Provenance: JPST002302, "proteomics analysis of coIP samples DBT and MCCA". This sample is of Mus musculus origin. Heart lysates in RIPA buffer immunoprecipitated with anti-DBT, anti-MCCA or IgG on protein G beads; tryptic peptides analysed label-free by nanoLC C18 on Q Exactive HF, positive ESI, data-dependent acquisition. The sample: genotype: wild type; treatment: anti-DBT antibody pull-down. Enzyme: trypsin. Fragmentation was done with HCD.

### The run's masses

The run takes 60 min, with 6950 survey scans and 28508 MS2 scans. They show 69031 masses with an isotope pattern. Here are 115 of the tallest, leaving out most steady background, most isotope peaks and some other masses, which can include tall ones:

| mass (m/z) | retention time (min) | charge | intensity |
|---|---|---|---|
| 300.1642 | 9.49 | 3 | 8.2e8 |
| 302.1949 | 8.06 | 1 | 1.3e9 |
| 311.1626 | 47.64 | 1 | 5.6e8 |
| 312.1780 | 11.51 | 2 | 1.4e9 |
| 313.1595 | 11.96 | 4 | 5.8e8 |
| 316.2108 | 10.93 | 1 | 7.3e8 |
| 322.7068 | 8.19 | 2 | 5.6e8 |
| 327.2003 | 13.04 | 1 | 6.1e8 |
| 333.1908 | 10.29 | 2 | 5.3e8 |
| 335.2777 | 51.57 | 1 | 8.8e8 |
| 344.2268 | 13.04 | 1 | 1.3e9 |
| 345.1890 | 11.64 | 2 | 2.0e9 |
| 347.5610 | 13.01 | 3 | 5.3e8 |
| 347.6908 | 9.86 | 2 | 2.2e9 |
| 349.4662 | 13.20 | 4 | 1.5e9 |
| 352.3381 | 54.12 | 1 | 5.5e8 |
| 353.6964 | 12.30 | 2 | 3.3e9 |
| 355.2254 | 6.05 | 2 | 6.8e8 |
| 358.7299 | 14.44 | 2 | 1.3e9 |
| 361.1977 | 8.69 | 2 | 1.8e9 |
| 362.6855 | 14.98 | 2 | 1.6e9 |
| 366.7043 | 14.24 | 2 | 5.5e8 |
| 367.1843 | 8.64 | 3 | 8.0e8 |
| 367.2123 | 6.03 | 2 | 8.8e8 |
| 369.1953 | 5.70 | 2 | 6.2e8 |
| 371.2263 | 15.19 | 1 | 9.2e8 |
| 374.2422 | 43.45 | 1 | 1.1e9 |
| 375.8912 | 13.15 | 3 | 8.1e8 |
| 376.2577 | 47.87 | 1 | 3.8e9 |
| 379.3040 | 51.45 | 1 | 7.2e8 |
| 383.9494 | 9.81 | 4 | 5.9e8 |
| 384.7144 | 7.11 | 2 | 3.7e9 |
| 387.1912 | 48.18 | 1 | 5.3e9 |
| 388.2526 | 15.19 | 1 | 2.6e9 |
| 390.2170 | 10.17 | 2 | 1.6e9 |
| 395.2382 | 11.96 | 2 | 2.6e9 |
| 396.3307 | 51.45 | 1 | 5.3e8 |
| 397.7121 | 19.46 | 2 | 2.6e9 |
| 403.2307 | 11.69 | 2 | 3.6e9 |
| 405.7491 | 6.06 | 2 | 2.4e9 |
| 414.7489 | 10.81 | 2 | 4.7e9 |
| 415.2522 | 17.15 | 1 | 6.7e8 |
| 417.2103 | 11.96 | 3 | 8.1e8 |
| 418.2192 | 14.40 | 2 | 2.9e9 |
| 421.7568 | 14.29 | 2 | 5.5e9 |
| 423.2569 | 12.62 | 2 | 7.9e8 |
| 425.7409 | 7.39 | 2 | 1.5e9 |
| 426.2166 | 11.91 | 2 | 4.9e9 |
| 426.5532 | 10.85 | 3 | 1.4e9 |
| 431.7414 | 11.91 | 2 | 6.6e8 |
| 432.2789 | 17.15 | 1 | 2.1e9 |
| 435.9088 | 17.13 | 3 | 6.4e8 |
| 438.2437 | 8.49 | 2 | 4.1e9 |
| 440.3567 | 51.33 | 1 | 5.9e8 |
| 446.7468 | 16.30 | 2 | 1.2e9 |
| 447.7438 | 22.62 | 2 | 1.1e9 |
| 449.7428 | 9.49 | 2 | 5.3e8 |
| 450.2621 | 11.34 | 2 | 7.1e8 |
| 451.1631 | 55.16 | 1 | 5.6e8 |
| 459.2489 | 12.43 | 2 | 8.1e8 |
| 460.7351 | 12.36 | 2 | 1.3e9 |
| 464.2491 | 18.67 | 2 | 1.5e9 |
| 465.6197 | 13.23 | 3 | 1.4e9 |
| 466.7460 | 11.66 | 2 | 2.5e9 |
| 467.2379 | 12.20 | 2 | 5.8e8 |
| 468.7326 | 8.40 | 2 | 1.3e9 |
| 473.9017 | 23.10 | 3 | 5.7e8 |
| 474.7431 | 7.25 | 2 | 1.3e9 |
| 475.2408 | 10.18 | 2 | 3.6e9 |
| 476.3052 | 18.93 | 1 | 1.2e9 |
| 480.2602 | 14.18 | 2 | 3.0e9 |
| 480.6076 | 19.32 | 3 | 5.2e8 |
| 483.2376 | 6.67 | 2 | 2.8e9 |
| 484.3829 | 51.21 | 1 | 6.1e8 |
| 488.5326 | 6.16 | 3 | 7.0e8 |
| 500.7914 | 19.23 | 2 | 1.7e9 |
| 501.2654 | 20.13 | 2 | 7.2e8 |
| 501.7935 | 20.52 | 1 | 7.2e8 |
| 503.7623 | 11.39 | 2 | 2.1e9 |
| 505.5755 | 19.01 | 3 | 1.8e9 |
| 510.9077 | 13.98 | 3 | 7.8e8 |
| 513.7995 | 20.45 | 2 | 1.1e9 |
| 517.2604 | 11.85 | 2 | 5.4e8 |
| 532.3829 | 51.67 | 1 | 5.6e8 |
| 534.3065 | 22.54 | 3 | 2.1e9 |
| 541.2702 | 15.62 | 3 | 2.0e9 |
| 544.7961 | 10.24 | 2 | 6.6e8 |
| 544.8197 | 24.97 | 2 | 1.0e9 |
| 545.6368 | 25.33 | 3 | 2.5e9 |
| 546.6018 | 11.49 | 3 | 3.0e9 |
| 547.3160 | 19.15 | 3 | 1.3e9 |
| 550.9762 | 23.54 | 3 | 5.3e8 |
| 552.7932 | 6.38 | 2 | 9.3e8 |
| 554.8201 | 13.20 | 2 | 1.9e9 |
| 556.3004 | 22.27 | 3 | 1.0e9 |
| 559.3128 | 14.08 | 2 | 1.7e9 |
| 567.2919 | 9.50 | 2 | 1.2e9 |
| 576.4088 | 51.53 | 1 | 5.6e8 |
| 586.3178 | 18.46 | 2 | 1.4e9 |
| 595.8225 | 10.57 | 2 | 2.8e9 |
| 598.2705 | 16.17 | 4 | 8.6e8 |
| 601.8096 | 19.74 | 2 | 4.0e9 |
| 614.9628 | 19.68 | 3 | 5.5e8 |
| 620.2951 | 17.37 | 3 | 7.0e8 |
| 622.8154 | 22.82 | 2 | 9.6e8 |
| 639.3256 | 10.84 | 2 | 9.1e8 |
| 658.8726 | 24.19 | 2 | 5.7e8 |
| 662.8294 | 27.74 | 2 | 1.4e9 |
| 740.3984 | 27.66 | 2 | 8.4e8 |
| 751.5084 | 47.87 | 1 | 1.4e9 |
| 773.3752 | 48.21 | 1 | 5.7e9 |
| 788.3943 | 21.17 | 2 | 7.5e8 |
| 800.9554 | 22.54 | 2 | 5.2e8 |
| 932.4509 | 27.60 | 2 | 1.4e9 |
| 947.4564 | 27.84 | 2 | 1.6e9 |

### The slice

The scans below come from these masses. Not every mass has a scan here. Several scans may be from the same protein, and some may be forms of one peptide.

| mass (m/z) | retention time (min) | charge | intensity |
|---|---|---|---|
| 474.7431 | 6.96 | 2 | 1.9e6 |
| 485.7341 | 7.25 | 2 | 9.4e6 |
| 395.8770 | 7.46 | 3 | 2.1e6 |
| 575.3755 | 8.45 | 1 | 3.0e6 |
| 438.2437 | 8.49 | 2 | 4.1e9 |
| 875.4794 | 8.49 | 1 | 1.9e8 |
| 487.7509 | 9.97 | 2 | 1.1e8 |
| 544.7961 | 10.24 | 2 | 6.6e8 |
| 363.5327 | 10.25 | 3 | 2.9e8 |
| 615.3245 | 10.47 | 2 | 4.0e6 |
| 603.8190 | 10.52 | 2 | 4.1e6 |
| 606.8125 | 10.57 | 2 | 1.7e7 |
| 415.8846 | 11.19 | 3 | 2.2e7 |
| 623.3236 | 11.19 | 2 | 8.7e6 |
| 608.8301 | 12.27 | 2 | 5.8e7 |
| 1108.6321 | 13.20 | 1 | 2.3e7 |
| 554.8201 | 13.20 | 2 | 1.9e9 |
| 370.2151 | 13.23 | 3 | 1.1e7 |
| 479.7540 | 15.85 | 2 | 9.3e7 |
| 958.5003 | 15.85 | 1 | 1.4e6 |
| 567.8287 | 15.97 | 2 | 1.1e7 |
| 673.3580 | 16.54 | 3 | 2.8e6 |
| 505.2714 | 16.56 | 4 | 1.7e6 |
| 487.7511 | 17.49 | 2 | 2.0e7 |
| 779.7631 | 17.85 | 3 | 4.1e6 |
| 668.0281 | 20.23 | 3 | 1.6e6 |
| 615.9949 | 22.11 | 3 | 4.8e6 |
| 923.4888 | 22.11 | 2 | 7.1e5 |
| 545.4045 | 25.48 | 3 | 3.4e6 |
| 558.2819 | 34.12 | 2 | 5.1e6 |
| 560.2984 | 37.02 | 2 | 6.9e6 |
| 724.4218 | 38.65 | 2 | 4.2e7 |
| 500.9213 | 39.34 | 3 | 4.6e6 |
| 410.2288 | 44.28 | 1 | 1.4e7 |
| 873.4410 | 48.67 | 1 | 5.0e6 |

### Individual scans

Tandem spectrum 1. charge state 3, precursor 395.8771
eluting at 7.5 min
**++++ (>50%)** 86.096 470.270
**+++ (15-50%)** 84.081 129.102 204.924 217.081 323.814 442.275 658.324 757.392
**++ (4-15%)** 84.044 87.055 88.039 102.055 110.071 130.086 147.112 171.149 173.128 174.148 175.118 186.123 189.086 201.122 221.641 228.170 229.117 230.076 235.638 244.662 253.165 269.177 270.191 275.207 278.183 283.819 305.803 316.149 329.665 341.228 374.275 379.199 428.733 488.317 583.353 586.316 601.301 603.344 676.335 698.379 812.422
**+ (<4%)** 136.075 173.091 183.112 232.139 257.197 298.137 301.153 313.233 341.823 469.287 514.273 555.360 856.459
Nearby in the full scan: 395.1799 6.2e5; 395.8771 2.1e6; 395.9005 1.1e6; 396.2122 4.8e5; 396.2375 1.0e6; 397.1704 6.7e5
Labelled peaks: 175.118 -> y1, 232.139 -> y2, 514.273 -> y5, 601.301 -> y6, 301.153 -> y6++, 658.324 -> y7, 329.665 -> y7++, 757.392 -> y8, 379.199 -> y8++, 856.459 -> y9, 428.733 -> y9++, 201.122 -> b2, 183.112 -> b2-H2O, 173.128 -> a2, 298.137 -> SEV-H2O internal, 316.149 -> SEV internal, 84.044 -> imm E-H2O, 84.081 -> imm K-NH3, 86.096 -> imm L/I, 102.055 -> imm E
Shortlist:
1. LSEVVGSGKD[Dehydrated]GR - 0.70
2. LSEVVGS[Dehydrated]GKDGR - 0.15
Positional isomers that this scan does not fully resolve.

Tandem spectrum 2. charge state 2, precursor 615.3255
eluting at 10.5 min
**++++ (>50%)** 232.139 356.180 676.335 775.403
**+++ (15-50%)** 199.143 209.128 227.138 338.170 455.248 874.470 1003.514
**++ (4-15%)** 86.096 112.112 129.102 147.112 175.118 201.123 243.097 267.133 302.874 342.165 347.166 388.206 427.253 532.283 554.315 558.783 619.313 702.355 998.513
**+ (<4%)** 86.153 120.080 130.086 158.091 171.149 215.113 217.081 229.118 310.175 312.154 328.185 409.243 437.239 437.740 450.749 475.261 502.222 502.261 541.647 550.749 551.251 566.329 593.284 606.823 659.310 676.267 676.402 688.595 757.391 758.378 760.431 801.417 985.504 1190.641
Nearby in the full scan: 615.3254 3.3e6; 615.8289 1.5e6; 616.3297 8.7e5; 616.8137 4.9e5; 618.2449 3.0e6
Labelled peaks: 175.118 -> y1, 232.139 -> y2, 347.166 -> y3, 475.261 -> y4, 532.283 -> y5, 619.313 -> y6, 676.335 -> y7, 775.403 -> y8, 388.206 -> y8++, 874.470 -> y9, 437.740 -> y9++, 1003.514 -> y10, 502.261 -> y10++, 227.138 -> b2, 356.180 -> b3, 455.248 -> b4, 554.315 -> b5, 998.513 -> b10, 158.091 -> y1-NH3, 215.113 -> y2-NH3, 659.310 -> y7-NH3, 757.391 -> y8-H2O, 758.378 -> y8-NH3, 985.504 -> y10-H2O, 209.128 -> b2-H2O, 338.170 -> b3-H2O, 437.239 -> b4-H2O, 112.112 -> a1, 199.143 -> a2, 328.185 -> a3, 427.253 -> a4, 201.123 -> EV-CO internal, 217.081 -> SE internal, 229.118 -> EV internal, 86.096 -> imm L/I
Shortlist:
1. [Delta:H(2)C(2)]-LSEVVGSGKDGR - 0.45

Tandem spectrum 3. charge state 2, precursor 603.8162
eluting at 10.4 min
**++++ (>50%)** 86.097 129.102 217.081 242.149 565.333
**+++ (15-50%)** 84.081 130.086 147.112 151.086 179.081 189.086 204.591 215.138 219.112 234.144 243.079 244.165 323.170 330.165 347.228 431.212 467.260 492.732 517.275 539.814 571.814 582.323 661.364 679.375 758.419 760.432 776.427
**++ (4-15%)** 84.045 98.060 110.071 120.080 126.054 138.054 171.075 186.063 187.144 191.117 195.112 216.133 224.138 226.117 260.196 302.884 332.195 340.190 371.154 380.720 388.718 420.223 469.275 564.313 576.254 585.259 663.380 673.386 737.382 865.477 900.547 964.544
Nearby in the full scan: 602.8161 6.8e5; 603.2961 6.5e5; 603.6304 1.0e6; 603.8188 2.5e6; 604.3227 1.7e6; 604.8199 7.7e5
Labelled peaks: 147.112 -> y1, 244.165 -> y2, 469.275 -> y4, 582.323 -> y5, 679.375 -> y6, 340.190 -> y6++, 776.427 -> y7, 388.718 -> y7++, 217.081 -> b2, 330.165 -> b3, 431.212 -> b4, 129.102 -> y1-H2O, 130.086 -> y1-NH3, 189.086 -> a2, 323.170 -> PQP internal, 84.045 -> imm E-H2O, 84.081 -> imm K-NH3, 86.097 -> imm L/I
Shortlist:
1. SEITPPP[Oxidation]PQPK - 0.35

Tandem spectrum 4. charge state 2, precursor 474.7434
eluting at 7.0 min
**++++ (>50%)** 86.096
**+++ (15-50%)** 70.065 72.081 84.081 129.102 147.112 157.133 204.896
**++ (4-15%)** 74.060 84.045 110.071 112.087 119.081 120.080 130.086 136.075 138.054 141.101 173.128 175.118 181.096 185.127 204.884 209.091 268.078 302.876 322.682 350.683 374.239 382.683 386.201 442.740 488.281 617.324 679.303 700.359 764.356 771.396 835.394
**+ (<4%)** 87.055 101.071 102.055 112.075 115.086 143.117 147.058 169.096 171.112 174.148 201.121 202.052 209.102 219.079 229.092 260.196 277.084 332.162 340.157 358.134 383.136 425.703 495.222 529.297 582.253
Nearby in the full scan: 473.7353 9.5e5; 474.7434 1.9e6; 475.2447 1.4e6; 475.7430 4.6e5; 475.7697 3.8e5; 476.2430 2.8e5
Labelled peaks: 147.112 -> y1, 260.196 -> y2, 374.239 -> y3, 488.281 -> y4, 617.324 -> y5, 764.356 -> y6, 382.683 -> y6++, 835.394 -> y7, 185.127 -> b2, 332.162 -> b3, 129.102 -> y1-H2O, 130.086 -> y1-NH3, 700.359 -> y6-CH4SO, 350.683 -> y6-CH4SO++, 771.396 -> y7-CH4SO, 157.133 -> a2, 358.134 -> ENN internal, 84.045 -> imm E-H2O, 84.081 -> imm K-NH3, 86.096 -> imm L/I, 87.055 -> imm N, 102.055 -> imm E
Shortlist:
1. LAM[Oxidation]ENNIK - 0.99

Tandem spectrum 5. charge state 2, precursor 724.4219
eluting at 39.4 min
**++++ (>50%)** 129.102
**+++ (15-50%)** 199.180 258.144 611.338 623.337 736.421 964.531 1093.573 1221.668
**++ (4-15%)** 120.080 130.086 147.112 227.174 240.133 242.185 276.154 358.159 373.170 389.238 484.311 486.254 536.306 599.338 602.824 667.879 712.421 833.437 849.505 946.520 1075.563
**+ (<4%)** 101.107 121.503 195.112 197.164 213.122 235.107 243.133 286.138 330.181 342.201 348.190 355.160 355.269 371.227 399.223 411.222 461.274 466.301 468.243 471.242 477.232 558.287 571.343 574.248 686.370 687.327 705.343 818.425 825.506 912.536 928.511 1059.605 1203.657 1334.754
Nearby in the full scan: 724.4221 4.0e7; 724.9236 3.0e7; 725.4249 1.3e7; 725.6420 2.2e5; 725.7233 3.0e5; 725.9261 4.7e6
Labelled peaks: 147.112 -> y1, 276.154 -> y2, 389.238 -> y3, 536.306 -> y4, 623.337 -> y5, 736.421 -> y6, 849.505 -> y7, 964.531 -> y8, 1093.573 -> y9, 1221.668 -> y10, 611.338 -> y10++, 1334.754 -> y11, 667.879 -> y11++, 227.174 -> b2, 355.269 -> b3, 484.311 -> b4, 599.338 -> b5, 712.421 -> b6, 825.506 -> b7, 912.536 -> b8, 1059.605 -> b9, 129.102 -> y1-H2O, 130.086 -> y1-NH3, 258.144 -> y2-H2O, 371.227 -> y3-H2O, 946.520 -> y8-H2O, 1075.563 -> y9-H2O, 1203.657 -> y10-H2O, 602.824 -> y10-NH3++, 466.301 -> b4-H2O, 199.180 -> a2, 571.343 -> a5, 235.107 -> SF internal, 242.185 -> LK internal, 243.133 -> LE internal, 330.181 -> LSF-H2O internal, 342.201 -> DIL internal, 348.190 -> LSF internal, 355.160 -> KED-H2O internal, 358.159 -> EDI internal, 373.170 -> KED internal, 461.274 -> ILSF internal, 471.242 -> EDIL internal, 477.232 -> SFLE internal, 486.254 -> LKED internal, 101.107 -> imm K, 120.080 -> imm F
Shortlist:
1. ILKEDILSFLEK - 0.99

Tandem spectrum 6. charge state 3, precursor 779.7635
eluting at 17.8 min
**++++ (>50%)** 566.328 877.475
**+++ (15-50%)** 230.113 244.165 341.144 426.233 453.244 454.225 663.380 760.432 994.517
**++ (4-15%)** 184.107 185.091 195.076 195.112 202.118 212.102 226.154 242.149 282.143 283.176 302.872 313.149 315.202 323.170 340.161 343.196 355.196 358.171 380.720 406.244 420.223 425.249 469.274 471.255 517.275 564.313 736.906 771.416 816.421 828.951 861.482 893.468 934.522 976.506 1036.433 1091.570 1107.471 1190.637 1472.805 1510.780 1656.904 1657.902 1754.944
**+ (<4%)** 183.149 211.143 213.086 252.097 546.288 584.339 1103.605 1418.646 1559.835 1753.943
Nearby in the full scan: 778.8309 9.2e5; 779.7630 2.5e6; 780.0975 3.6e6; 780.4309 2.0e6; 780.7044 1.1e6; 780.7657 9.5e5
Labelled peaks: 244.165 -> y2, 469.274 -> y4, 566.328 -> y5, 663.380 -> y6, 760.432 -> y7, 380.720 -> y7++, 861.482 -> y8, 1103.605 -> y10, 1190.637 -> y11, 1472.805 -> y13, 736.906 -> y13++, 1559.835 -> y14, 1656.904 -> y15, 828.951 -> y15++, 1753.943 -> y16, 877.475 -> y16++, 230.113 -> b2, 358.171 -> b4, 471.255 -> b5, 584.339 -> b6, 226.154 -> y2-H2O, 355.196 -> y3-NH3, 771.416 -> y14-H2O++, 212.102 -> b2-H2O, 213.086 -> b2-NH3, 340.161 -> b4-H2O, 341.144 -> b4-NH3, 453.244 -> b5-H2O, 454.225 -> b5-NH3, 202.118 -> a2, 183.149 -> LP-CO internal, 185.091 -> PS internal, 195.112 -> PP internal, 211.143 -> LP internal, 242.149 -> GAI internal, 282.143 -> PPS internal, 283.176 -> PK[Carbamidomethyl] internal, 323.170 -> PPQ internal, 343.196 -> TGAI internal, 420.223 -> PPPQ internal, 517.275 -> PPPPQ internal, 564.313 -> PPSPK[Carbamidomethyl] internal, 1657.902 -> y15 M+1, 1754.944 -> y16 M+1
Shortlist:
1. QTGAILPPSPK[Carbamidomethyl]SEITPPPPQPK - 0.75

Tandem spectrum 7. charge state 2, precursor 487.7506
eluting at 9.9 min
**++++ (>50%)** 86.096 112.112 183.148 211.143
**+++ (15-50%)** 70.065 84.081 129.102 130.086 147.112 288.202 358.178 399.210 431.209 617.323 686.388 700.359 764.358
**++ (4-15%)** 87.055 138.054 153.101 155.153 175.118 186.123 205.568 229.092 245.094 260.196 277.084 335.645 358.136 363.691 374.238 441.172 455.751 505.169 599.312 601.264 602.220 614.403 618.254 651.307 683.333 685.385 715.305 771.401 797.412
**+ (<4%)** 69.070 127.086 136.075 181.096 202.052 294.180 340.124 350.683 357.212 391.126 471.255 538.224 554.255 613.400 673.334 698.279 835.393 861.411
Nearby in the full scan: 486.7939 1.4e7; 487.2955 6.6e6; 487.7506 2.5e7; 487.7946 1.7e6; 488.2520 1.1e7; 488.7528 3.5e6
Relative to scan 4, the neutral mass is about 26.01 Da heavier. The peaks in common include that scan's y1, y2, y3, y5, y6 and y7. Moved by the same mass: scan 4's b2 to 211.143, b3 to 358.178.
Labelled peaks: 147.112 -> y1, 260.196 -> y2, 374.238 -> y3, 617.323 -> y5, 764.358 -> y6, 835.393 -> y7, 211.143 -> b2, 358.178 -> b3, 601.264 -> b5, 715.305 -> b6, 129.102 -> y1-H2O, 130.086 -> y1-NH3, 357.212 -> y3-NH3, 471.255 -> y4-NH3, 599.312 -> y5-H2O, 700.359 -> y6-CH4SO, 771.401 -> y7-CH4SO, 294.180 -> b3-CH4SO, 651.307 -> b6-CH4SO, 698.279 -> b6-NH3, 112.112 -> a1, 183.148 -> a2, 455.751 -> precursor-CH4SO++, 229.092 -> NN internal, 277.084 -> M[Oxidation]E internal, 340.124 -> ENN-H2O internal, 358.136 -> ENN internal, 391.126 -> M[Oxidation]EN internal, 505.169 -> M[Oxidation]ENN internal, 84.081 -> imm K-NH3, 86.096 -> imm L/I, 87.055 -> imm N
Shortlist:
1. [Delta:H(2)C(2)]-LAM[Oxidation]ENNIK - 0.85

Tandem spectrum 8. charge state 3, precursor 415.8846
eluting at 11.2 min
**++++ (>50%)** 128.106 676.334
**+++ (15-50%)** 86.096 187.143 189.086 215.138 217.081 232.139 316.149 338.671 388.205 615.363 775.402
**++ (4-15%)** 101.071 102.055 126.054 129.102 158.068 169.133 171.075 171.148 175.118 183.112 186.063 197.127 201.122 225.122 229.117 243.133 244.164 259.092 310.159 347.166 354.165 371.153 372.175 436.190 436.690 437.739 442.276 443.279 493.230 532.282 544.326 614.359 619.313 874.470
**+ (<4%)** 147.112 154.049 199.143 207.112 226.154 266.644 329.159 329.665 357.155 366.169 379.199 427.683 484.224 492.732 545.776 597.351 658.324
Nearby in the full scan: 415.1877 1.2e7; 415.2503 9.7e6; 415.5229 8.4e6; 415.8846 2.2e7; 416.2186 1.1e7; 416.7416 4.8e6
Labelled peaks: 175.118 -> y1, 232.139 -> y2, 347.166 -> y3, 532.282 -> y5, 266.644 -> y5++, 619.313 -> y6, 310.159 -> y6++, 676.334 -> y7, 338.671 -> y7++, 775.402 -> y8, 388.205 -> y8++, 874.470 -> y9, 437.739 -> y9++, 545.776 -> y11++, 243.133 -> b2, 372.175 -> b3, 329.159 -> y3-H2O, 658.324 -> y7-H2O, 329.665 -> y7-H2O++, 379.199 -> y8-H2O++, 225.122 -> b2-H2O, 354.165 -> b3-H2O, 128.106 -> a1, 215.138 -> a2, 171.148 -> VV-CO internal, 189.086 -> SE-CO internal, 199.143 -> VV internal, 201.122 -> EV-CO internal, 217.081 -> SE internal, 229.117 -> EV internal, 316.149 -> SEV internal, 86.096 -> imm L/I, 102.055 -> imm E
Shortlist:
1. [Acetyl]-LSEVVGSGKDGR - 0.85

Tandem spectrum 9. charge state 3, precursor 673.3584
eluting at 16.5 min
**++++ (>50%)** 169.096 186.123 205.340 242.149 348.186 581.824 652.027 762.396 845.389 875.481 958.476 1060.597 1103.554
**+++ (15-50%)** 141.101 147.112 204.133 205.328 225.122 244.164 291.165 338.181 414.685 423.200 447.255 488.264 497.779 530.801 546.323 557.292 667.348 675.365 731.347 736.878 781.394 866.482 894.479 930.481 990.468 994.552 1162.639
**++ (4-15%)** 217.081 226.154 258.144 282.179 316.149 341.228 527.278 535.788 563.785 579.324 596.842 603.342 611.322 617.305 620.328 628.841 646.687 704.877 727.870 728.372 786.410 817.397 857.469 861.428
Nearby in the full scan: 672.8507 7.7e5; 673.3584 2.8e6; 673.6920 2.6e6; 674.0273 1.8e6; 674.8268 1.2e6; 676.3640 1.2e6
Labelled peaks: 147.112 -> y1, 204.133 -> y2, 291.165 -> y3, 348.186 -> y4, 447.255 -> y5, 546.323 -> y6, 675.365 -> y7, 762.396 -> y8, 875.481 -> y9, 1060.597 -> y10, 530.801 -> y10++, 341.228 -> b3, 488.264 -> b4, 617.305 -> b5, 731.347 -> b6, 845.389 -> b7, 423.200 -> b7++, 958.476 -> b8, 628.841 -> b10++, 736.878 -> b12++, 786.410 -> b13++, 186.123 -> y2-H2O, 857.469 -> y9-H2O, 667.348 -> b6-CH4SO, 781.394 -> b7-CH4SO, 414.685 -> b7-NH3++, 894.479 -> b8-CH4SO, 563.785 -> b9-NH3++, 620.328 -> b10-NH3++, 727.870 -> b12-H2O++, 817.397 -> a7, 930.481 -> a8, 652.027 -> precursor-CH4SO+++, 217.081 -> SE internal, 316.149 -> SEV internal, 728.372 -> b12-H2O++ M+1
Shortlist:
1. RLAM[Oxidation]ENNIK[Carbamidomethyl]LSEVVGSGK - 0.90

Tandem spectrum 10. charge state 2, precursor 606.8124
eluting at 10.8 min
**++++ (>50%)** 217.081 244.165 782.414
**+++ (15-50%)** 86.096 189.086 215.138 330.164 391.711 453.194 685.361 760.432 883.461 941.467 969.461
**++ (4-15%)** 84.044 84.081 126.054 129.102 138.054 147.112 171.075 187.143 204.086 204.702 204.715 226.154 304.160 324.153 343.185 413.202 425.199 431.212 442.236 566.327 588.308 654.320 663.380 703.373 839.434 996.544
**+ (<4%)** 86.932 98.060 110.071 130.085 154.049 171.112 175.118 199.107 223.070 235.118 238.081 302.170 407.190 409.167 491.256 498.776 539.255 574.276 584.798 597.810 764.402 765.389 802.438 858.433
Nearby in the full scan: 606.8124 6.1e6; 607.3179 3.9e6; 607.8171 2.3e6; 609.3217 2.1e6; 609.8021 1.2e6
Labelled peaks: nothing assigned
Shortlist: no peptide assigned

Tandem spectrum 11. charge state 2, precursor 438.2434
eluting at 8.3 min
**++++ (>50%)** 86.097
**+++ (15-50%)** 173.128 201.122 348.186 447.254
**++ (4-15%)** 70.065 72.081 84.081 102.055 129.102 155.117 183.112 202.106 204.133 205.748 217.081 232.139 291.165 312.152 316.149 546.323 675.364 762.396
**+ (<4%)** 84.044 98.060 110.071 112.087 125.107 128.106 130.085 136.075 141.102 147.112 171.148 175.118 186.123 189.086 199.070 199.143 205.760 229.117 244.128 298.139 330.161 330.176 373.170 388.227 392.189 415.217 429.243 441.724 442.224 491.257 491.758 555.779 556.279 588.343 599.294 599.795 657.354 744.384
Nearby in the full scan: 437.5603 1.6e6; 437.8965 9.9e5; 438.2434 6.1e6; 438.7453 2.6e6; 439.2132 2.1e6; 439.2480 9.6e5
Compared with scan 9, the neutral mass is about 1142.58 Da lighter. The peaks in common include scan 9's y1, y2, y3, y4, y5, y6, y7 and y8.
Labelled peaks: 147.112 -> y1, 204.133 -> y2, 291.165 -> y3, 348.186 -> y4, 447.254 -> y5, 546.323 -> y6, 675.364 -> y7, 762.396 -> y8, 201.122 -> b2, 330.161 -> b3, 129.102 -> y1-H2O, 130.085 -> y1-NH3, 186.123 -> y2-H2O, 330.176 -> y4-H2O, 657.354 -> y7-H2O, 744.384 -> y8-H2O, 183.112 -> b2-H2O, 312.152 -> b3-H2O, 173.128 -> a2, 171.148 -> VV-CO internal, 189.086 -> SE-CO internal, 199.070 -> SE-H2O internal, 199.143 -> VV internal, 217.081 -> SE internal, 229.117 -> EV internal, 244.128 -> VGS internal, 298.139 -> SEV-H2O internal, 316.149 -> SEV internal, 415.217 -> SEVV internal, 72.081 -> imm V, 84.044 -> imm E-H2O, 84.081 -> imm K-NH3, 86.097 -> imm L/I, 102.055 -> imm E
Shortlist:
1. LSEVVGSGK - 0.99

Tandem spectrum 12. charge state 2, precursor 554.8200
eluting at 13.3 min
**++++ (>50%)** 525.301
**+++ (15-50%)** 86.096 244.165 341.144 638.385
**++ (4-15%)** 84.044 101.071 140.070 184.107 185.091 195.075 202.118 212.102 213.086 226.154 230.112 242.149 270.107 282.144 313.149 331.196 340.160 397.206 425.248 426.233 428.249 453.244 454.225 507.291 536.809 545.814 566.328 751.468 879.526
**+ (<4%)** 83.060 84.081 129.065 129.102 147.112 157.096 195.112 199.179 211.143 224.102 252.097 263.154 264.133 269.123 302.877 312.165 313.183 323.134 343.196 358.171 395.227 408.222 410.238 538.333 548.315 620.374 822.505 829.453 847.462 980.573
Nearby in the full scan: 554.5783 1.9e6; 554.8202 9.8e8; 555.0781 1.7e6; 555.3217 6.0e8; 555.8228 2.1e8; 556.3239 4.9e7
Labelled peaks: 147.112 -> y1, 244.165 -> y2, 331.196 -> y3, 428.249 -> y4, 525.301 -> y5, 263.154 -> y5++, 638.385 -> y6, 751.468 -> y7, 822.505 -> y8, 879.526 -> y9, 980.573 -> y10, 230.112 -> b2, 358.171 -> b4, 129.102 -> y1-H2O, 226.154 -> y2-H2O, 313.183 -> y3-H2O, 410.238 -> y4-H2O, 507.291 -> y5-H2O, 620.374 -> y6-H2O, 212.102 -> b2-H2O, 213.086 -> b2-NH3, 269.123 -> b3-H2O, 270.107 -> b3-NH3, 340.160 -> b4-H2O, 341.144 -> b4-NH3, 453.244 -> b5-H2O, 454.225 -> b5-NH3, 566.328 -> b6-H2O, 847.462 -> b9-H2O, 101.071 -> a1, 202.118 -> a2, 545.814 -> precursor-H2O++, 129.065 -> GA internal, 157.096 -> PS-CO internal, 185.091 -> PS internal, 195.112 -> PP internal, 211.143 -> LP internal, 242.149 -> GAI internal, 264.133 -> PPS-H2O internal, 282.144 -> PPS internal, 343.196 -> TGAI internal, 395.227 -> LPPS internal, 84.044 -> imm Q-NH3, 84.081 -> imm K-NH3, 86.096 -> imm L/I
Shortlist:
1. QTGAILPPSPK - 0.99

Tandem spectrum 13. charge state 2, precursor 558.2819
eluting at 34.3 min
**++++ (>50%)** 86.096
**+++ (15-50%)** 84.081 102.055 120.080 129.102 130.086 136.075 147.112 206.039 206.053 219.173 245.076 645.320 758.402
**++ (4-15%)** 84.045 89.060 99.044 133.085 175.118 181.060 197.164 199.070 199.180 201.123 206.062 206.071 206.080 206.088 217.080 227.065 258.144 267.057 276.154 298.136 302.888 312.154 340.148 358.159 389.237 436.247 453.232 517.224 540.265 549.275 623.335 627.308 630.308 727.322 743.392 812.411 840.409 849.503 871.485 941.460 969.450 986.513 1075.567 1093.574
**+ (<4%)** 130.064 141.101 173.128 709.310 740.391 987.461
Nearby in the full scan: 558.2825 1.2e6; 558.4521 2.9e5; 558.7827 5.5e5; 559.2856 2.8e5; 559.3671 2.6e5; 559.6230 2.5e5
Labelled peaks: nothing assigned
Shortlist: unknown

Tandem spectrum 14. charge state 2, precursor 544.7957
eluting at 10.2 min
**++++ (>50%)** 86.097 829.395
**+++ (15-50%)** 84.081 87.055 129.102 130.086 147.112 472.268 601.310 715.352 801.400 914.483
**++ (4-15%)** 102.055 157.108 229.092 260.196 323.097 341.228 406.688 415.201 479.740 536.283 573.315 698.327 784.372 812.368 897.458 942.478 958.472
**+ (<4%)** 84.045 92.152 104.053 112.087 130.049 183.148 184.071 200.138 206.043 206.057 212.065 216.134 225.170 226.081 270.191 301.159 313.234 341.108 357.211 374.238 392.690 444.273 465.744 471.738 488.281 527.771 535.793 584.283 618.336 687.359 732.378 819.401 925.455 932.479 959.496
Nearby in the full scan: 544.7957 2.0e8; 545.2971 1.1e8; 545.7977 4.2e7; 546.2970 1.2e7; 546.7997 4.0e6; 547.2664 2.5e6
Relative to scan 4, this peptide measures about 140.10 Da heavier. Recurring here: scan 4's y1, y2, y3 and y4. Moved by the same mass: scan 4's b3 to 472.268 (b4 here).
Labelled peaks: 147.112 -> y1, 260.196 -> y2, 374.238 -> y3, 488.281 -> y4, 819.401 -> y7, 932.479 -> y8, 270.191 -> b2, 341.228 -> b3, 472.268 -> b4, 601.310 -> b5, 301.159 -> b5++, 715.352 -> b6, 829.395 -> b7, 415.201 -> b7++, 942.478 -> b8, 471.738 -> b8++, 129.102 -> y1-H2O, 130.086 -> y1-NH3, 357.211 -> y3-NH3, 584.283 -> b5-NH3, 698.327 -> b6-NH3, 812.368 -> b7-NH3, 406.688 -> b7-NH3++, 925.455 -> b8-NH3, 313.234 -> a3, 444.273 -> a4, 573.315 -> a5, 687.359 -> a6, 801.400 -> a7, 914.483 -> a8, 535.793 -> precursor-H2O++, 536.283 -> precursor-NH3++, 229.092 -> NN internal, 84.045 -> imm E-H2O, 84.081 -> imm K-NH3, 86.097 -> imm L/I, 87.055 -> imm N, 102.055 -> imm E, 104.053 -> imm M, 112.087 -> imm R-NH3
Shortlist:
1. RLAMENNIK - 0.99

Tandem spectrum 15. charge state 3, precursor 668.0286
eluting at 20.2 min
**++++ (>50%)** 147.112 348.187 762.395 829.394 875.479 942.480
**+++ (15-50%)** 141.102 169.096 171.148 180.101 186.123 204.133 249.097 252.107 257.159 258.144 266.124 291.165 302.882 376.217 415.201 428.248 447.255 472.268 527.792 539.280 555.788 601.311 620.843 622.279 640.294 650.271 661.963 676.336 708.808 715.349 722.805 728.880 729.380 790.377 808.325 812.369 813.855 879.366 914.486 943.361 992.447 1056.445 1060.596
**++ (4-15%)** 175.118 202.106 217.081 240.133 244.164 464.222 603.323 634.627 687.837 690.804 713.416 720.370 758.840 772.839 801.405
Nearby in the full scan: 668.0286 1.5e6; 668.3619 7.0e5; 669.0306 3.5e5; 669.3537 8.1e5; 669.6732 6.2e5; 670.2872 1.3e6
Compared with scan 9, this peptide measures about 15.99 Da lighter. Shared peaks include scan 9's y1, y2, y3, y4, y5, y8, y9 and y10. Shifted by that mass, divided by the ion's charge: that scan's b4 to 472.268, b5 to 601.311, b6 to 715.349, b7 to 829.394, b7++ to 415.201.
Labelled peaks: 147.112 -> y1, 204.133 -> y2, 291.165 -> y3, 348.187 -> y4, 447.255 -> y5, 762.395 -> y8, 875.479 -> y9, 1060.596 -> y10, 472.268 -> b4, 601.311 -> b5, 715.349 -> b6, 829.394 -> b7, 415.201 -> b7++, 942.480 -> b8, 620.843 -> b10++, 728.880 -> b12++, 186.123 -> y2-H2O, 914.486 -> y17-H2O++, 812.369 -> b7-NH3, 555.788 -> b9-NH3++, 720.370 -> b12-NH3++, 801.405 -> a7, 217.081 -> SE internal, 729.380 -> b12++ M+1
Shortlist:
1. RLAMENNIK[Carbamidomethyl]LSEVVGSGK - 0.90

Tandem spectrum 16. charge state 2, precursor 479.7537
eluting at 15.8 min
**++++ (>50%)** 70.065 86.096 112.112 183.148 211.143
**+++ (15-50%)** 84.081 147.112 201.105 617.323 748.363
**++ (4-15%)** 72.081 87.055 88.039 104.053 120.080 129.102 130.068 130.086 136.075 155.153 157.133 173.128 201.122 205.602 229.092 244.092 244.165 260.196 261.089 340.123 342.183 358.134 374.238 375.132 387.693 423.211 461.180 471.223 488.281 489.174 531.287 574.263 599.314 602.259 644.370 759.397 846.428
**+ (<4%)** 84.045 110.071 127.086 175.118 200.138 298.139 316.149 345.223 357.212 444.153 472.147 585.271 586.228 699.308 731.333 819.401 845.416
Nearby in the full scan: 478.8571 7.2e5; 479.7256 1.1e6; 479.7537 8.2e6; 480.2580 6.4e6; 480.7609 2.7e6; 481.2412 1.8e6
Relative to scan 7, this peptide measures about 15.99 Da lighter. Recurring here: scan 7's b2, y1, y2, y3 and y5. Shifted by that mass: that scan's b3 to 342.183, b5 to 585.271, b6 to 699.308, y6 to 748.363, y7 to 819.401.
Labelled peaks: 147.112 -> y1, 260.196 -> y2, 374.238 -> y3, 488.281 -> y4, 617.323 -> y5, 748.363 -> y6, 819.401 -> y7, 211.143 -> b2, 342.183 -> b3, 471.223 -> b4, 585.271 -> b5, 699.308 -> b6, 129.102 -> y1-H2O, 130.086 -> y1-NH3, 357.212 -> y3-NH3, 599.314 -> y5-H2O, 731.333 -> y6-NH3, 112.112 -> a1, 183.148 -> a2, 229.092 -> NN internal, 244.092 -> EN internal, 261.089 -> ME internal, 340.123 -> ENN-H2O internal, 358.134 -> ENN internal, 375.132 -> MEN internal, 489.174 -> MENN internal, 84.045 -> imm E-H2O, 84.081 -> imm K-NH3, 86.096 -> imm L/I, 87.055 -> imm N, 104.053 -> imm M
Shortlist:
1. [Delta:H(2)C(2)]-LAMENNIK - 0.85

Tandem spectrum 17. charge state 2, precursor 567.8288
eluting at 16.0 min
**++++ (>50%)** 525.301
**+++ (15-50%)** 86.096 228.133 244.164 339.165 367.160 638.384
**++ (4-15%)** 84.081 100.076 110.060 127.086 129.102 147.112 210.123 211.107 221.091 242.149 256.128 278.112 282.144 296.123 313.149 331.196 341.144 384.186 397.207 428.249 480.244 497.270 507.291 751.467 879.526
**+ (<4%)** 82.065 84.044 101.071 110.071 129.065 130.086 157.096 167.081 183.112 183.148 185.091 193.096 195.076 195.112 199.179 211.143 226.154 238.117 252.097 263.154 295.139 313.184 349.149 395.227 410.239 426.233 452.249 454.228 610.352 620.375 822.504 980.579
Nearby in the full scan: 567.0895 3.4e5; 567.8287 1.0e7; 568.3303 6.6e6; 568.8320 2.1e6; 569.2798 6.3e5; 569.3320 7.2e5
Against scan 12, this peptide measures about 26.02 Da heavier. Shared peaks include that scan's y4, y5, y5++, y6, y7, y8, y9 and y10. Moved by the same mass: that scan's b2 to 256.128, b4 to 384.186.
Labelled peaks: 147.112 -> y1, 244.164 -> y2, 331.196 -> y3, 428.249 -> y4, 525.301 -> y5, 263.154 -> y5++, 638.384 -> y6, 751.467 -> y7, 822.504 -> y8, 879.526 -> y9, 980.579 -> y10, 256.128 -> b2, 313.149 -> b3, 384.186 -> b4, 497.270 -> b5, 610.352 -> b6, 129.102 -> y1-H2O, 130.086 -> y1-NH3, 226.154 -> y2-H2O, 313.184 -> y3-H2O, 410.239 -> y4-H2O, 507.291 -> y5-H2O, 620.375 -> y6-H2O, 238.117 -> b2-H2O, 295.139 -> b3-H2O, 296.123 -> b3-NH3, 367.160 -> b4-NH3, 480.244 -> b5-NH3, 127.086 -> a1, 228.133 -> a2, 129.065 -> GA internal, 157.096 -> PS-CO internal, 167.081 -> PS-H2O internal, 183.148 -> LP-CO internal, 185.091 -> PS internal, 195.112 -> PP internal, 211.143 -> LP internal, 242.149 -> GAI internal, 282.144 -> PPS internal, 395.227 -> LPPS internal, 84.044 -> imm Q-NH3, 84.081 -> imm K-NH3, 86.096 -> imm L/I, 101.071 -> imm Q
Shortlist:
1. [Delta:H(2)C(2)]-QTGAILPPSPK - 0.90

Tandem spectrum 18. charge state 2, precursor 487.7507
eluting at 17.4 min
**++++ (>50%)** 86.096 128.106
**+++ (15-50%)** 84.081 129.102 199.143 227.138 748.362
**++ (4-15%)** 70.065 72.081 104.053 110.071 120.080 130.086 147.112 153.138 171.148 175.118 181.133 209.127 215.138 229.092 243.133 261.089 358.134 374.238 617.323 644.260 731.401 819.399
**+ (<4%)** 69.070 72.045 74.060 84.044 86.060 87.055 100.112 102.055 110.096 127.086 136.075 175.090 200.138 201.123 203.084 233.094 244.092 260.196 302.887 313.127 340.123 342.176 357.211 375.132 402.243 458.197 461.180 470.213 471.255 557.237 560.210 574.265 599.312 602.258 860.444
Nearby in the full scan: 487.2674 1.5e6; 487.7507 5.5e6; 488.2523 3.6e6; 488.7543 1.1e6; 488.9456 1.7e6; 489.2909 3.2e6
Against scan 16, this peptide measures about 15.99 Da heavier. The peaks in common include that scan's y1, y2, y3, y5, y6 and y7. Shifted by that mass: scan 16's b2 to 227.138.
Labelled peaks: 147.112 -> y1, 260.196 -> y2, 374.238 -> y3, 617.323 -> y5, 748.362 -> y6, 819.399 -> y7, 227.138 -> b2, 129.102 -> y1-H2O, 130.086 -> y1-NH3, 357.211 -> y3-NH3, 471.255 -> y4-NH3, 599.312 -> y5-H2O, 209.127 -> b2-H2O, 128.106 -> a1, 199.143 -> a2, 175.090 -> AM-CO internal, 203.084 -> AM internal, 229.092 -> NN internal, 233.094 -> ME-CO internal, 244.092 -> EN internal, 261.089 -> ME internal, 340.123 -> ENN-H2O internal, 342.176 -> NNI internal, 358.134 -> ENN internal, 375.132 -> MEN internal, 84.044 -> imm E-H2O, 84.081 -> imm K-NH3, 86.096 -> imm L/I, 87.055 -> imm N, 102.055 -> imm E, 104.053 -> imm M
Shortlist:
1. [Acetyl]-LAMENNIK - 0.85

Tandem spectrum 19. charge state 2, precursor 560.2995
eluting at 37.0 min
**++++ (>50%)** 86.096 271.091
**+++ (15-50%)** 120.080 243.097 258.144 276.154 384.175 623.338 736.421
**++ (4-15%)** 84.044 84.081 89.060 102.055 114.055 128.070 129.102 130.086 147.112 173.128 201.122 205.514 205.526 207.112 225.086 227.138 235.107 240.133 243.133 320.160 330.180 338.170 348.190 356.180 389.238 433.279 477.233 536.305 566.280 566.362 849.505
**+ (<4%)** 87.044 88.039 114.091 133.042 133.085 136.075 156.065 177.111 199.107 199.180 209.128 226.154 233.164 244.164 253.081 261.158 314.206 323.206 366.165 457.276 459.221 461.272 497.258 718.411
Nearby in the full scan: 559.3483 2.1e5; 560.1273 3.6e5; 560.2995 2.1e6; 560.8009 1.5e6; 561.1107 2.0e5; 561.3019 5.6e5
Compared with scan 5, this peptide measures about 328.24 Da lighter. Shared peaks include that scan's y1, y2, y3, y4, y5, y6 and y7. Shifted by that mass: scan 5's b4 to 156.065 (b1 here), b5 to 271.091 (b2 here), b6 to 384.175 (b3 here), b7 to 497.258 (b4 here).
Labelled peaks: 147.112 -> y1, 276.154 -> y2, 389.238 -> y3, 536.305 -> y4, 623.338 -> y5, 736.421 -> y6, 849.505 -> y7, 156.065 -> b1, 271.091 -> b2, 384.175 -> b3, 497.258 -> b4, 129.102 -> y1-H2O, 130.086 -> y1-NH3, 258.144 -> y2-H2O, 718.411 -> y6-H2O, 253.081 -> b2-H2O, 366.165 -> b3-H2O, 566.280 -> b5-H2O, 128.070 -> a1, 243.097 -> a2, 356.180 -> a3, 173.128 -> LS-CO internal, 201.122 -> LS internal, 207.112 -> SF-CO internal, 233.164 -> FL-CO internal, 235.107 -> SF internal, 243.133 -> LE internal, 261.158 -> FL internal, 314.206 -> ILS internal, 330.180 -> LSF-H2O internal, 348.190 -> LSF internal, 461.272 -> ILSF internal, 477.233 -> SFLE internal, 84.044 -> imm E-H2O, 84.081 -> imm K-NH3, 86.096 -> imm L/I, 88.039 -> imm D, 102.055 -> imm E, 120.080 -> imm F
Shortlist:
1. [Delta:H(2)C(2)]-EDILSFLEK - 0.90

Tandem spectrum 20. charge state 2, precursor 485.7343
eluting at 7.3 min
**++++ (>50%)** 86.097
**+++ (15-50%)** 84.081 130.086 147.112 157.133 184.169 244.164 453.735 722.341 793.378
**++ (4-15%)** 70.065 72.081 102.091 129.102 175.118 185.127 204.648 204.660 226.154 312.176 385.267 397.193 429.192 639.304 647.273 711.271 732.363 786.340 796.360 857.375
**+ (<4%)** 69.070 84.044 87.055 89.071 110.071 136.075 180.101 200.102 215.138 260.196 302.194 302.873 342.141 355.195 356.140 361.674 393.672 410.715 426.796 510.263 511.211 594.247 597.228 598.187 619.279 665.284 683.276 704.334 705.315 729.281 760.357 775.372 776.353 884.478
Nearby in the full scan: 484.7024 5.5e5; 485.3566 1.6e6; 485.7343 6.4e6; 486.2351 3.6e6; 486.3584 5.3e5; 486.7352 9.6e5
Compared with scan 4, the neutral mass is about 21.98 Da heavier. Shared peaks include scan 4's b2, y1 and y2. Moved by the same mass, divided by the ion's charge: scan 4's y5 to 639.304, y6 to 786.340, y6++ to 393.672, y7 to 857.375.
Labelled peaks: 147.112 -> y1, 260.196 -> y2, 639.304 -> y5, 786.340 -> y6, 393.672 -> y6++, 857.375 -> y7, 429.192 -> y7++, 185.127 -> b2, 597.228 -> b5, 711.271 -> b6, 129.102 -> y1-H2O, 130.086 -> y1-NH3, 722.341 -> y6-CH4SO, 361.674 -> y6-CH4SO++, 793.378 -> y7-CH4SO, 397.193 -> y7-CH4SO++, 647.273 -> b6-CH4SO, 760.357 -> b7-CH4SO, 157.133 -> a2, 683.276 -> a6, 453.735 -> precursor-CH4SO++, 84.081 -> imm K-NH3, 86.097 -> imm L/I, 87.055 -> imm N
Shortlist:
1. LAM[Oxidation]ENNIK + a sodium ion in place of a proton (+21.982 Da) (site open) - 0.90

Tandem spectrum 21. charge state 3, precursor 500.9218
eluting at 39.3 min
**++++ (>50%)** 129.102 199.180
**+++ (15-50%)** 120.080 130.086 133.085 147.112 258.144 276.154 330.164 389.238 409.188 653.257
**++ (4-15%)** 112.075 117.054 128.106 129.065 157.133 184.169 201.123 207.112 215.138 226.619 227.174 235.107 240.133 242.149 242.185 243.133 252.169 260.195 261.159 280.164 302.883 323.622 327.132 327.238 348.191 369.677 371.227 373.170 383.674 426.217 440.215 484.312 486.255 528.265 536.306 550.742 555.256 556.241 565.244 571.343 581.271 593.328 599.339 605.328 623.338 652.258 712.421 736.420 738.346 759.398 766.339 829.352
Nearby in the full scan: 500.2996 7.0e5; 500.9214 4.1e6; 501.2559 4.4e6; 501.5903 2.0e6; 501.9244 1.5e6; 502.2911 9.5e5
Compared with scan 5, the neutral mass is about 52.91 Da heavier. The peaks in common include scan 5's b2, b4, y1, y2, y3, y4, y5 and y6.
Labelled peaks: 147.112 -> y1, 276.154 -> y2, 389.238 -> y3, 536.306 -> y4, 623.338 -> y5, 736.420 -> y6, 227.174 -> b2, 484.312 -> b4, 129.102 -> y1-H2O, 130.086 -> y1-NH3, 258.144 -> y2-H2O, 371.227 -> y3-H2O, 605.328 -> y5-H2O, 199.180 -> a2, 348.191 -> LSF internal, 120.080 -> imm F
Shortlist:
1. ILKEDILSFLEK + an iron(III) ion in place of three protons (+52.911 Da) (site open) - 0.90

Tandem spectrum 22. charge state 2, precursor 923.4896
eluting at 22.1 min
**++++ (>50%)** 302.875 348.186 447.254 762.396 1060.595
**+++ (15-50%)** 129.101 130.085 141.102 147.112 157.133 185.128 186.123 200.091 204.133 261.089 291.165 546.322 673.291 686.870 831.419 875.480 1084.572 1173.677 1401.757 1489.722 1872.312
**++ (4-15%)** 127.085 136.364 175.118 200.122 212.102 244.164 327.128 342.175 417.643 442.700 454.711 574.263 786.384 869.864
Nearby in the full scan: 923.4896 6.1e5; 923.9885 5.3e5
Against scan 15, the neutral mass is about 156.10 Da lighter. Shared peaks include scan 15's y1, y2, y3, y4, y5, y8, y9 and y10. Shifted by that mass: scan 15's b7 to 673.291 (b6 here), b8 to 786.384 (b7 here).
Labelled peaks: 147.112 -> y1, 204.133 -> y2, 291.165 -> y3, 348.186 -> y4, 447.254 -> y5, 546.322 -> y6, 762.396 -> y8, 875.480 -> y9, 1060.595 -> y10, 1173.677 -> y11, 1401.757 -> y13, 831.419 -> y15++, 185.128 -> b2, 673.291 -> b6, 786.384 -> b7, 1084.572 -> b9, 129.101 -> y1-H2O, 130.085 -> y1-NH3, 186.123 -> y2-H2O, 157.133 -> a2, 261.089 -> ME internal, 342.175 -> NNI internal
Shortlist:
1. LAMENNIK[Carbamidomethyl]LSEVVGSGK - 0.90

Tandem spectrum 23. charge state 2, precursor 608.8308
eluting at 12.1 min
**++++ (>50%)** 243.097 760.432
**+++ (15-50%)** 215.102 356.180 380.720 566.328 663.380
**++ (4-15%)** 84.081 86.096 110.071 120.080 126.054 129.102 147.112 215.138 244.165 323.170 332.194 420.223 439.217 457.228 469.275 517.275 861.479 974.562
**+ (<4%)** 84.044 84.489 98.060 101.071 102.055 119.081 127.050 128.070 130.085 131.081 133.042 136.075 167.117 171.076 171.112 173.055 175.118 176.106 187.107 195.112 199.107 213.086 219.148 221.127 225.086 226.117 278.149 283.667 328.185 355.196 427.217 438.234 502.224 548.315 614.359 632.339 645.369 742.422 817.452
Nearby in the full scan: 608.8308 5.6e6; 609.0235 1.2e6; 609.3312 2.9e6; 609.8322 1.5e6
Labelled peaks: 147.112 -> y1, 244.165 -> y2, 469.275 -> y4, 566.328 -> y5, 283.667 -> y5++, 663.380 -> y6, 332.194 -> y6++, 760.432 -> y7, 380.720 -> y7++, 861.479 -> y8, 974.562 -> y9, 243.097 -> b2, 356.180 -> b3, 457.228 -> b4, 129.102 -> y1-H2O, 130.085 -> y1-NH3, 355.196 -> y3-NH3, 225.086 -> b2-H2O, 439.217 -> b4-H2O, 215.102 -> a2, 328.185 -> a3, 167.117 -> PP-CO internal, 171.112 -> TP-CO internal, 195.112 -> PP internal, 199.107 -> TP internal, 215.138 -> IT internal, 226.117 -> PQ internal, 323.170 -> PPQ internal, 420.223 -> PPPQ internal, 517.275 -> PPPPQ internal, 84.044 -> imm E-H2O, 84.081 -> imm K-NH3, 86.096 -> imm L/I, 101.071 -> imm Q, 102.055 -> imm E
Shortlist:
1. [Delta:H(2)C(2)]-SEITPPPPQPK - 0.90

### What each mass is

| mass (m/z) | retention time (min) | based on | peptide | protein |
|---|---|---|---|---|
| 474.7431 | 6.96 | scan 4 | LAM[Oxidation]ENNIK | Dbt |
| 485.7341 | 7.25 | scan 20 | LAM[Oxidation]ENNIK with a sodium ion in place of a proton (+21.982 Da) (unlocalised) | Dbt |
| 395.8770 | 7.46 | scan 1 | LSEVVGSGKD[Dehydrated]GR (site uncertain) | Dbt |
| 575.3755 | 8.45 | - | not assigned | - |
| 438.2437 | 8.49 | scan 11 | LSEVVGSGK | Dbt |
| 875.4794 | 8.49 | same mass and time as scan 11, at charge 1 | LSEVVGSGK | Dbt |
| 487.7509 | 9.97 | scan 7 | [Delta:H(2)C(2)]-LAM[Oxidation]ENNIK | Dbt |
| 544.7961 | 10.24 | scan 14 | RLAMENNIK | Dbt |
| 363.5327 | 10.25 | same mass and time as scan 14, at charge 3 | RLAMENNIK | Dbt |
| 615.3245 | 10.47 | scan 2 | [Delta:H(2)C(2)]-LSEVVGSGKDGR (only a guess) | Dbt, if the peptide is right |
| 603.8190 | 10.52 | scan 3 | SEITPPP[Oxidation]PQPK (only a guess) | Dbt, if the peptide is right |
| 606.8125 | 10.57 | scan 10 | not assigned | - |
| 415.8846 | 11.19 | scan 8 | [Acetyl]-LSEVVGSGKDGR | Dbt |
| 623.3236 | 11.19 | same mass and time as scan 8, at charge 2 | [Acetyl]-LSEVVGSGKDGR | Dbt |
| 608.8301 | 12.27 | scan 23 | [Delta:H(2)C(2)]-SEITPPPPQPK | Dbt |
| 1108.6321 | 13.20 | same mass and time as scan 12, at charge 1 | QTGAILPPSPK | Dbt |
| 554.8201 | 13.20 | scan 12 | QTGAILPPSPK | Dbt |
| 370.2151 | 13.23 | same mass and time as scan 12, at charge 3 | QTGAILPPSPK | Dbt |
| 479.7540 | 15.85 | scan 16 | [Delta:H(2)C(2)]-LAMENNIK | Dbt |
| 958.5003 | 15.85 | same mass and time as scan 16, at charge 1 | [Delta:H(2)C(2)]-LAMENNIK | Dbt |
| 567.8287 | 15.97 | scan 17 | [Delta:H(2)C(2)]-QTGAILPPSPK | Dbt |
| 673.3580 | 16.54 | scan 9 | RLAM[Oxidation]ENNIK[Carbamidomethyl]LSEVVGSGK | Dbt |
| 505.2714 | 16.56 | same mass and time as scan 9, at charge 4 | RLAM[Oxidation]ENNIK[Carbamidomethyl]LSEVVGSGK | Dbt |
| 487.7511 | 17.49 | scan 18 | [Acetyl]-LAMENNIK | Dbt |
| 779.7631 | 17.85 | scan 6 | QTGAILPPSPK[Carbamidomethyl]SEITPPPPQPK (uncertain) | Dbt, if the peptide is right |
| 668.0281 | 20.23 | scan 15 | RLAMENNIK[Carbamidomethyl]LSEVVGSGK | Dbt |
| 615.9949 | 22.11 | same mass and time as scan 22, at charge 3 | LAMENNIK[Carbamidomethyl]LSEVVGSGK | Dbt |
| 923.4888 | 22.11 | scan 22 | LAMENNIK[Carbamidomethyl]LSEVVGSGK | Dbt |
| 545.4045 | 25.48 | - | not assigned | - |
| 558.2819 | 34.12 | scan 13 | not assigned | - |
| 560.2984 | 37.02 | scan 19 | [Delta:H(2)C(2)]-EDILSFLEK | Dbt |
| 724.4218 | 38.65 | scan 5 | ILKEDILSFLEK | Dbt |
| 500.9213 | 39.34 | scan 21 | ILKEDILSFLEK with an iron(III) ion in place of three protons (+52.911 Da); the site is not settled | Dbt |
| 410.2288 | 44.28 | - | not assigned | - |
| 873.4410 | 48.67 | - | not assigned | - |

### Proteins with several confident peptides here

- Scans 1, 4, 5, 7, 8, 9, 11, 12, 14, 15, 16, 17, 18, 19, 20, 21, 22 and 23: 10 peptides of Lipoamide acyltransferase component of branched-chain alpha-keto acid dehydrogenase complex, mitochondrial (Dbt, P53395). These scans cover residues 179-233 of its 482 residues. Scans 2, 3 and 6 may belong here too.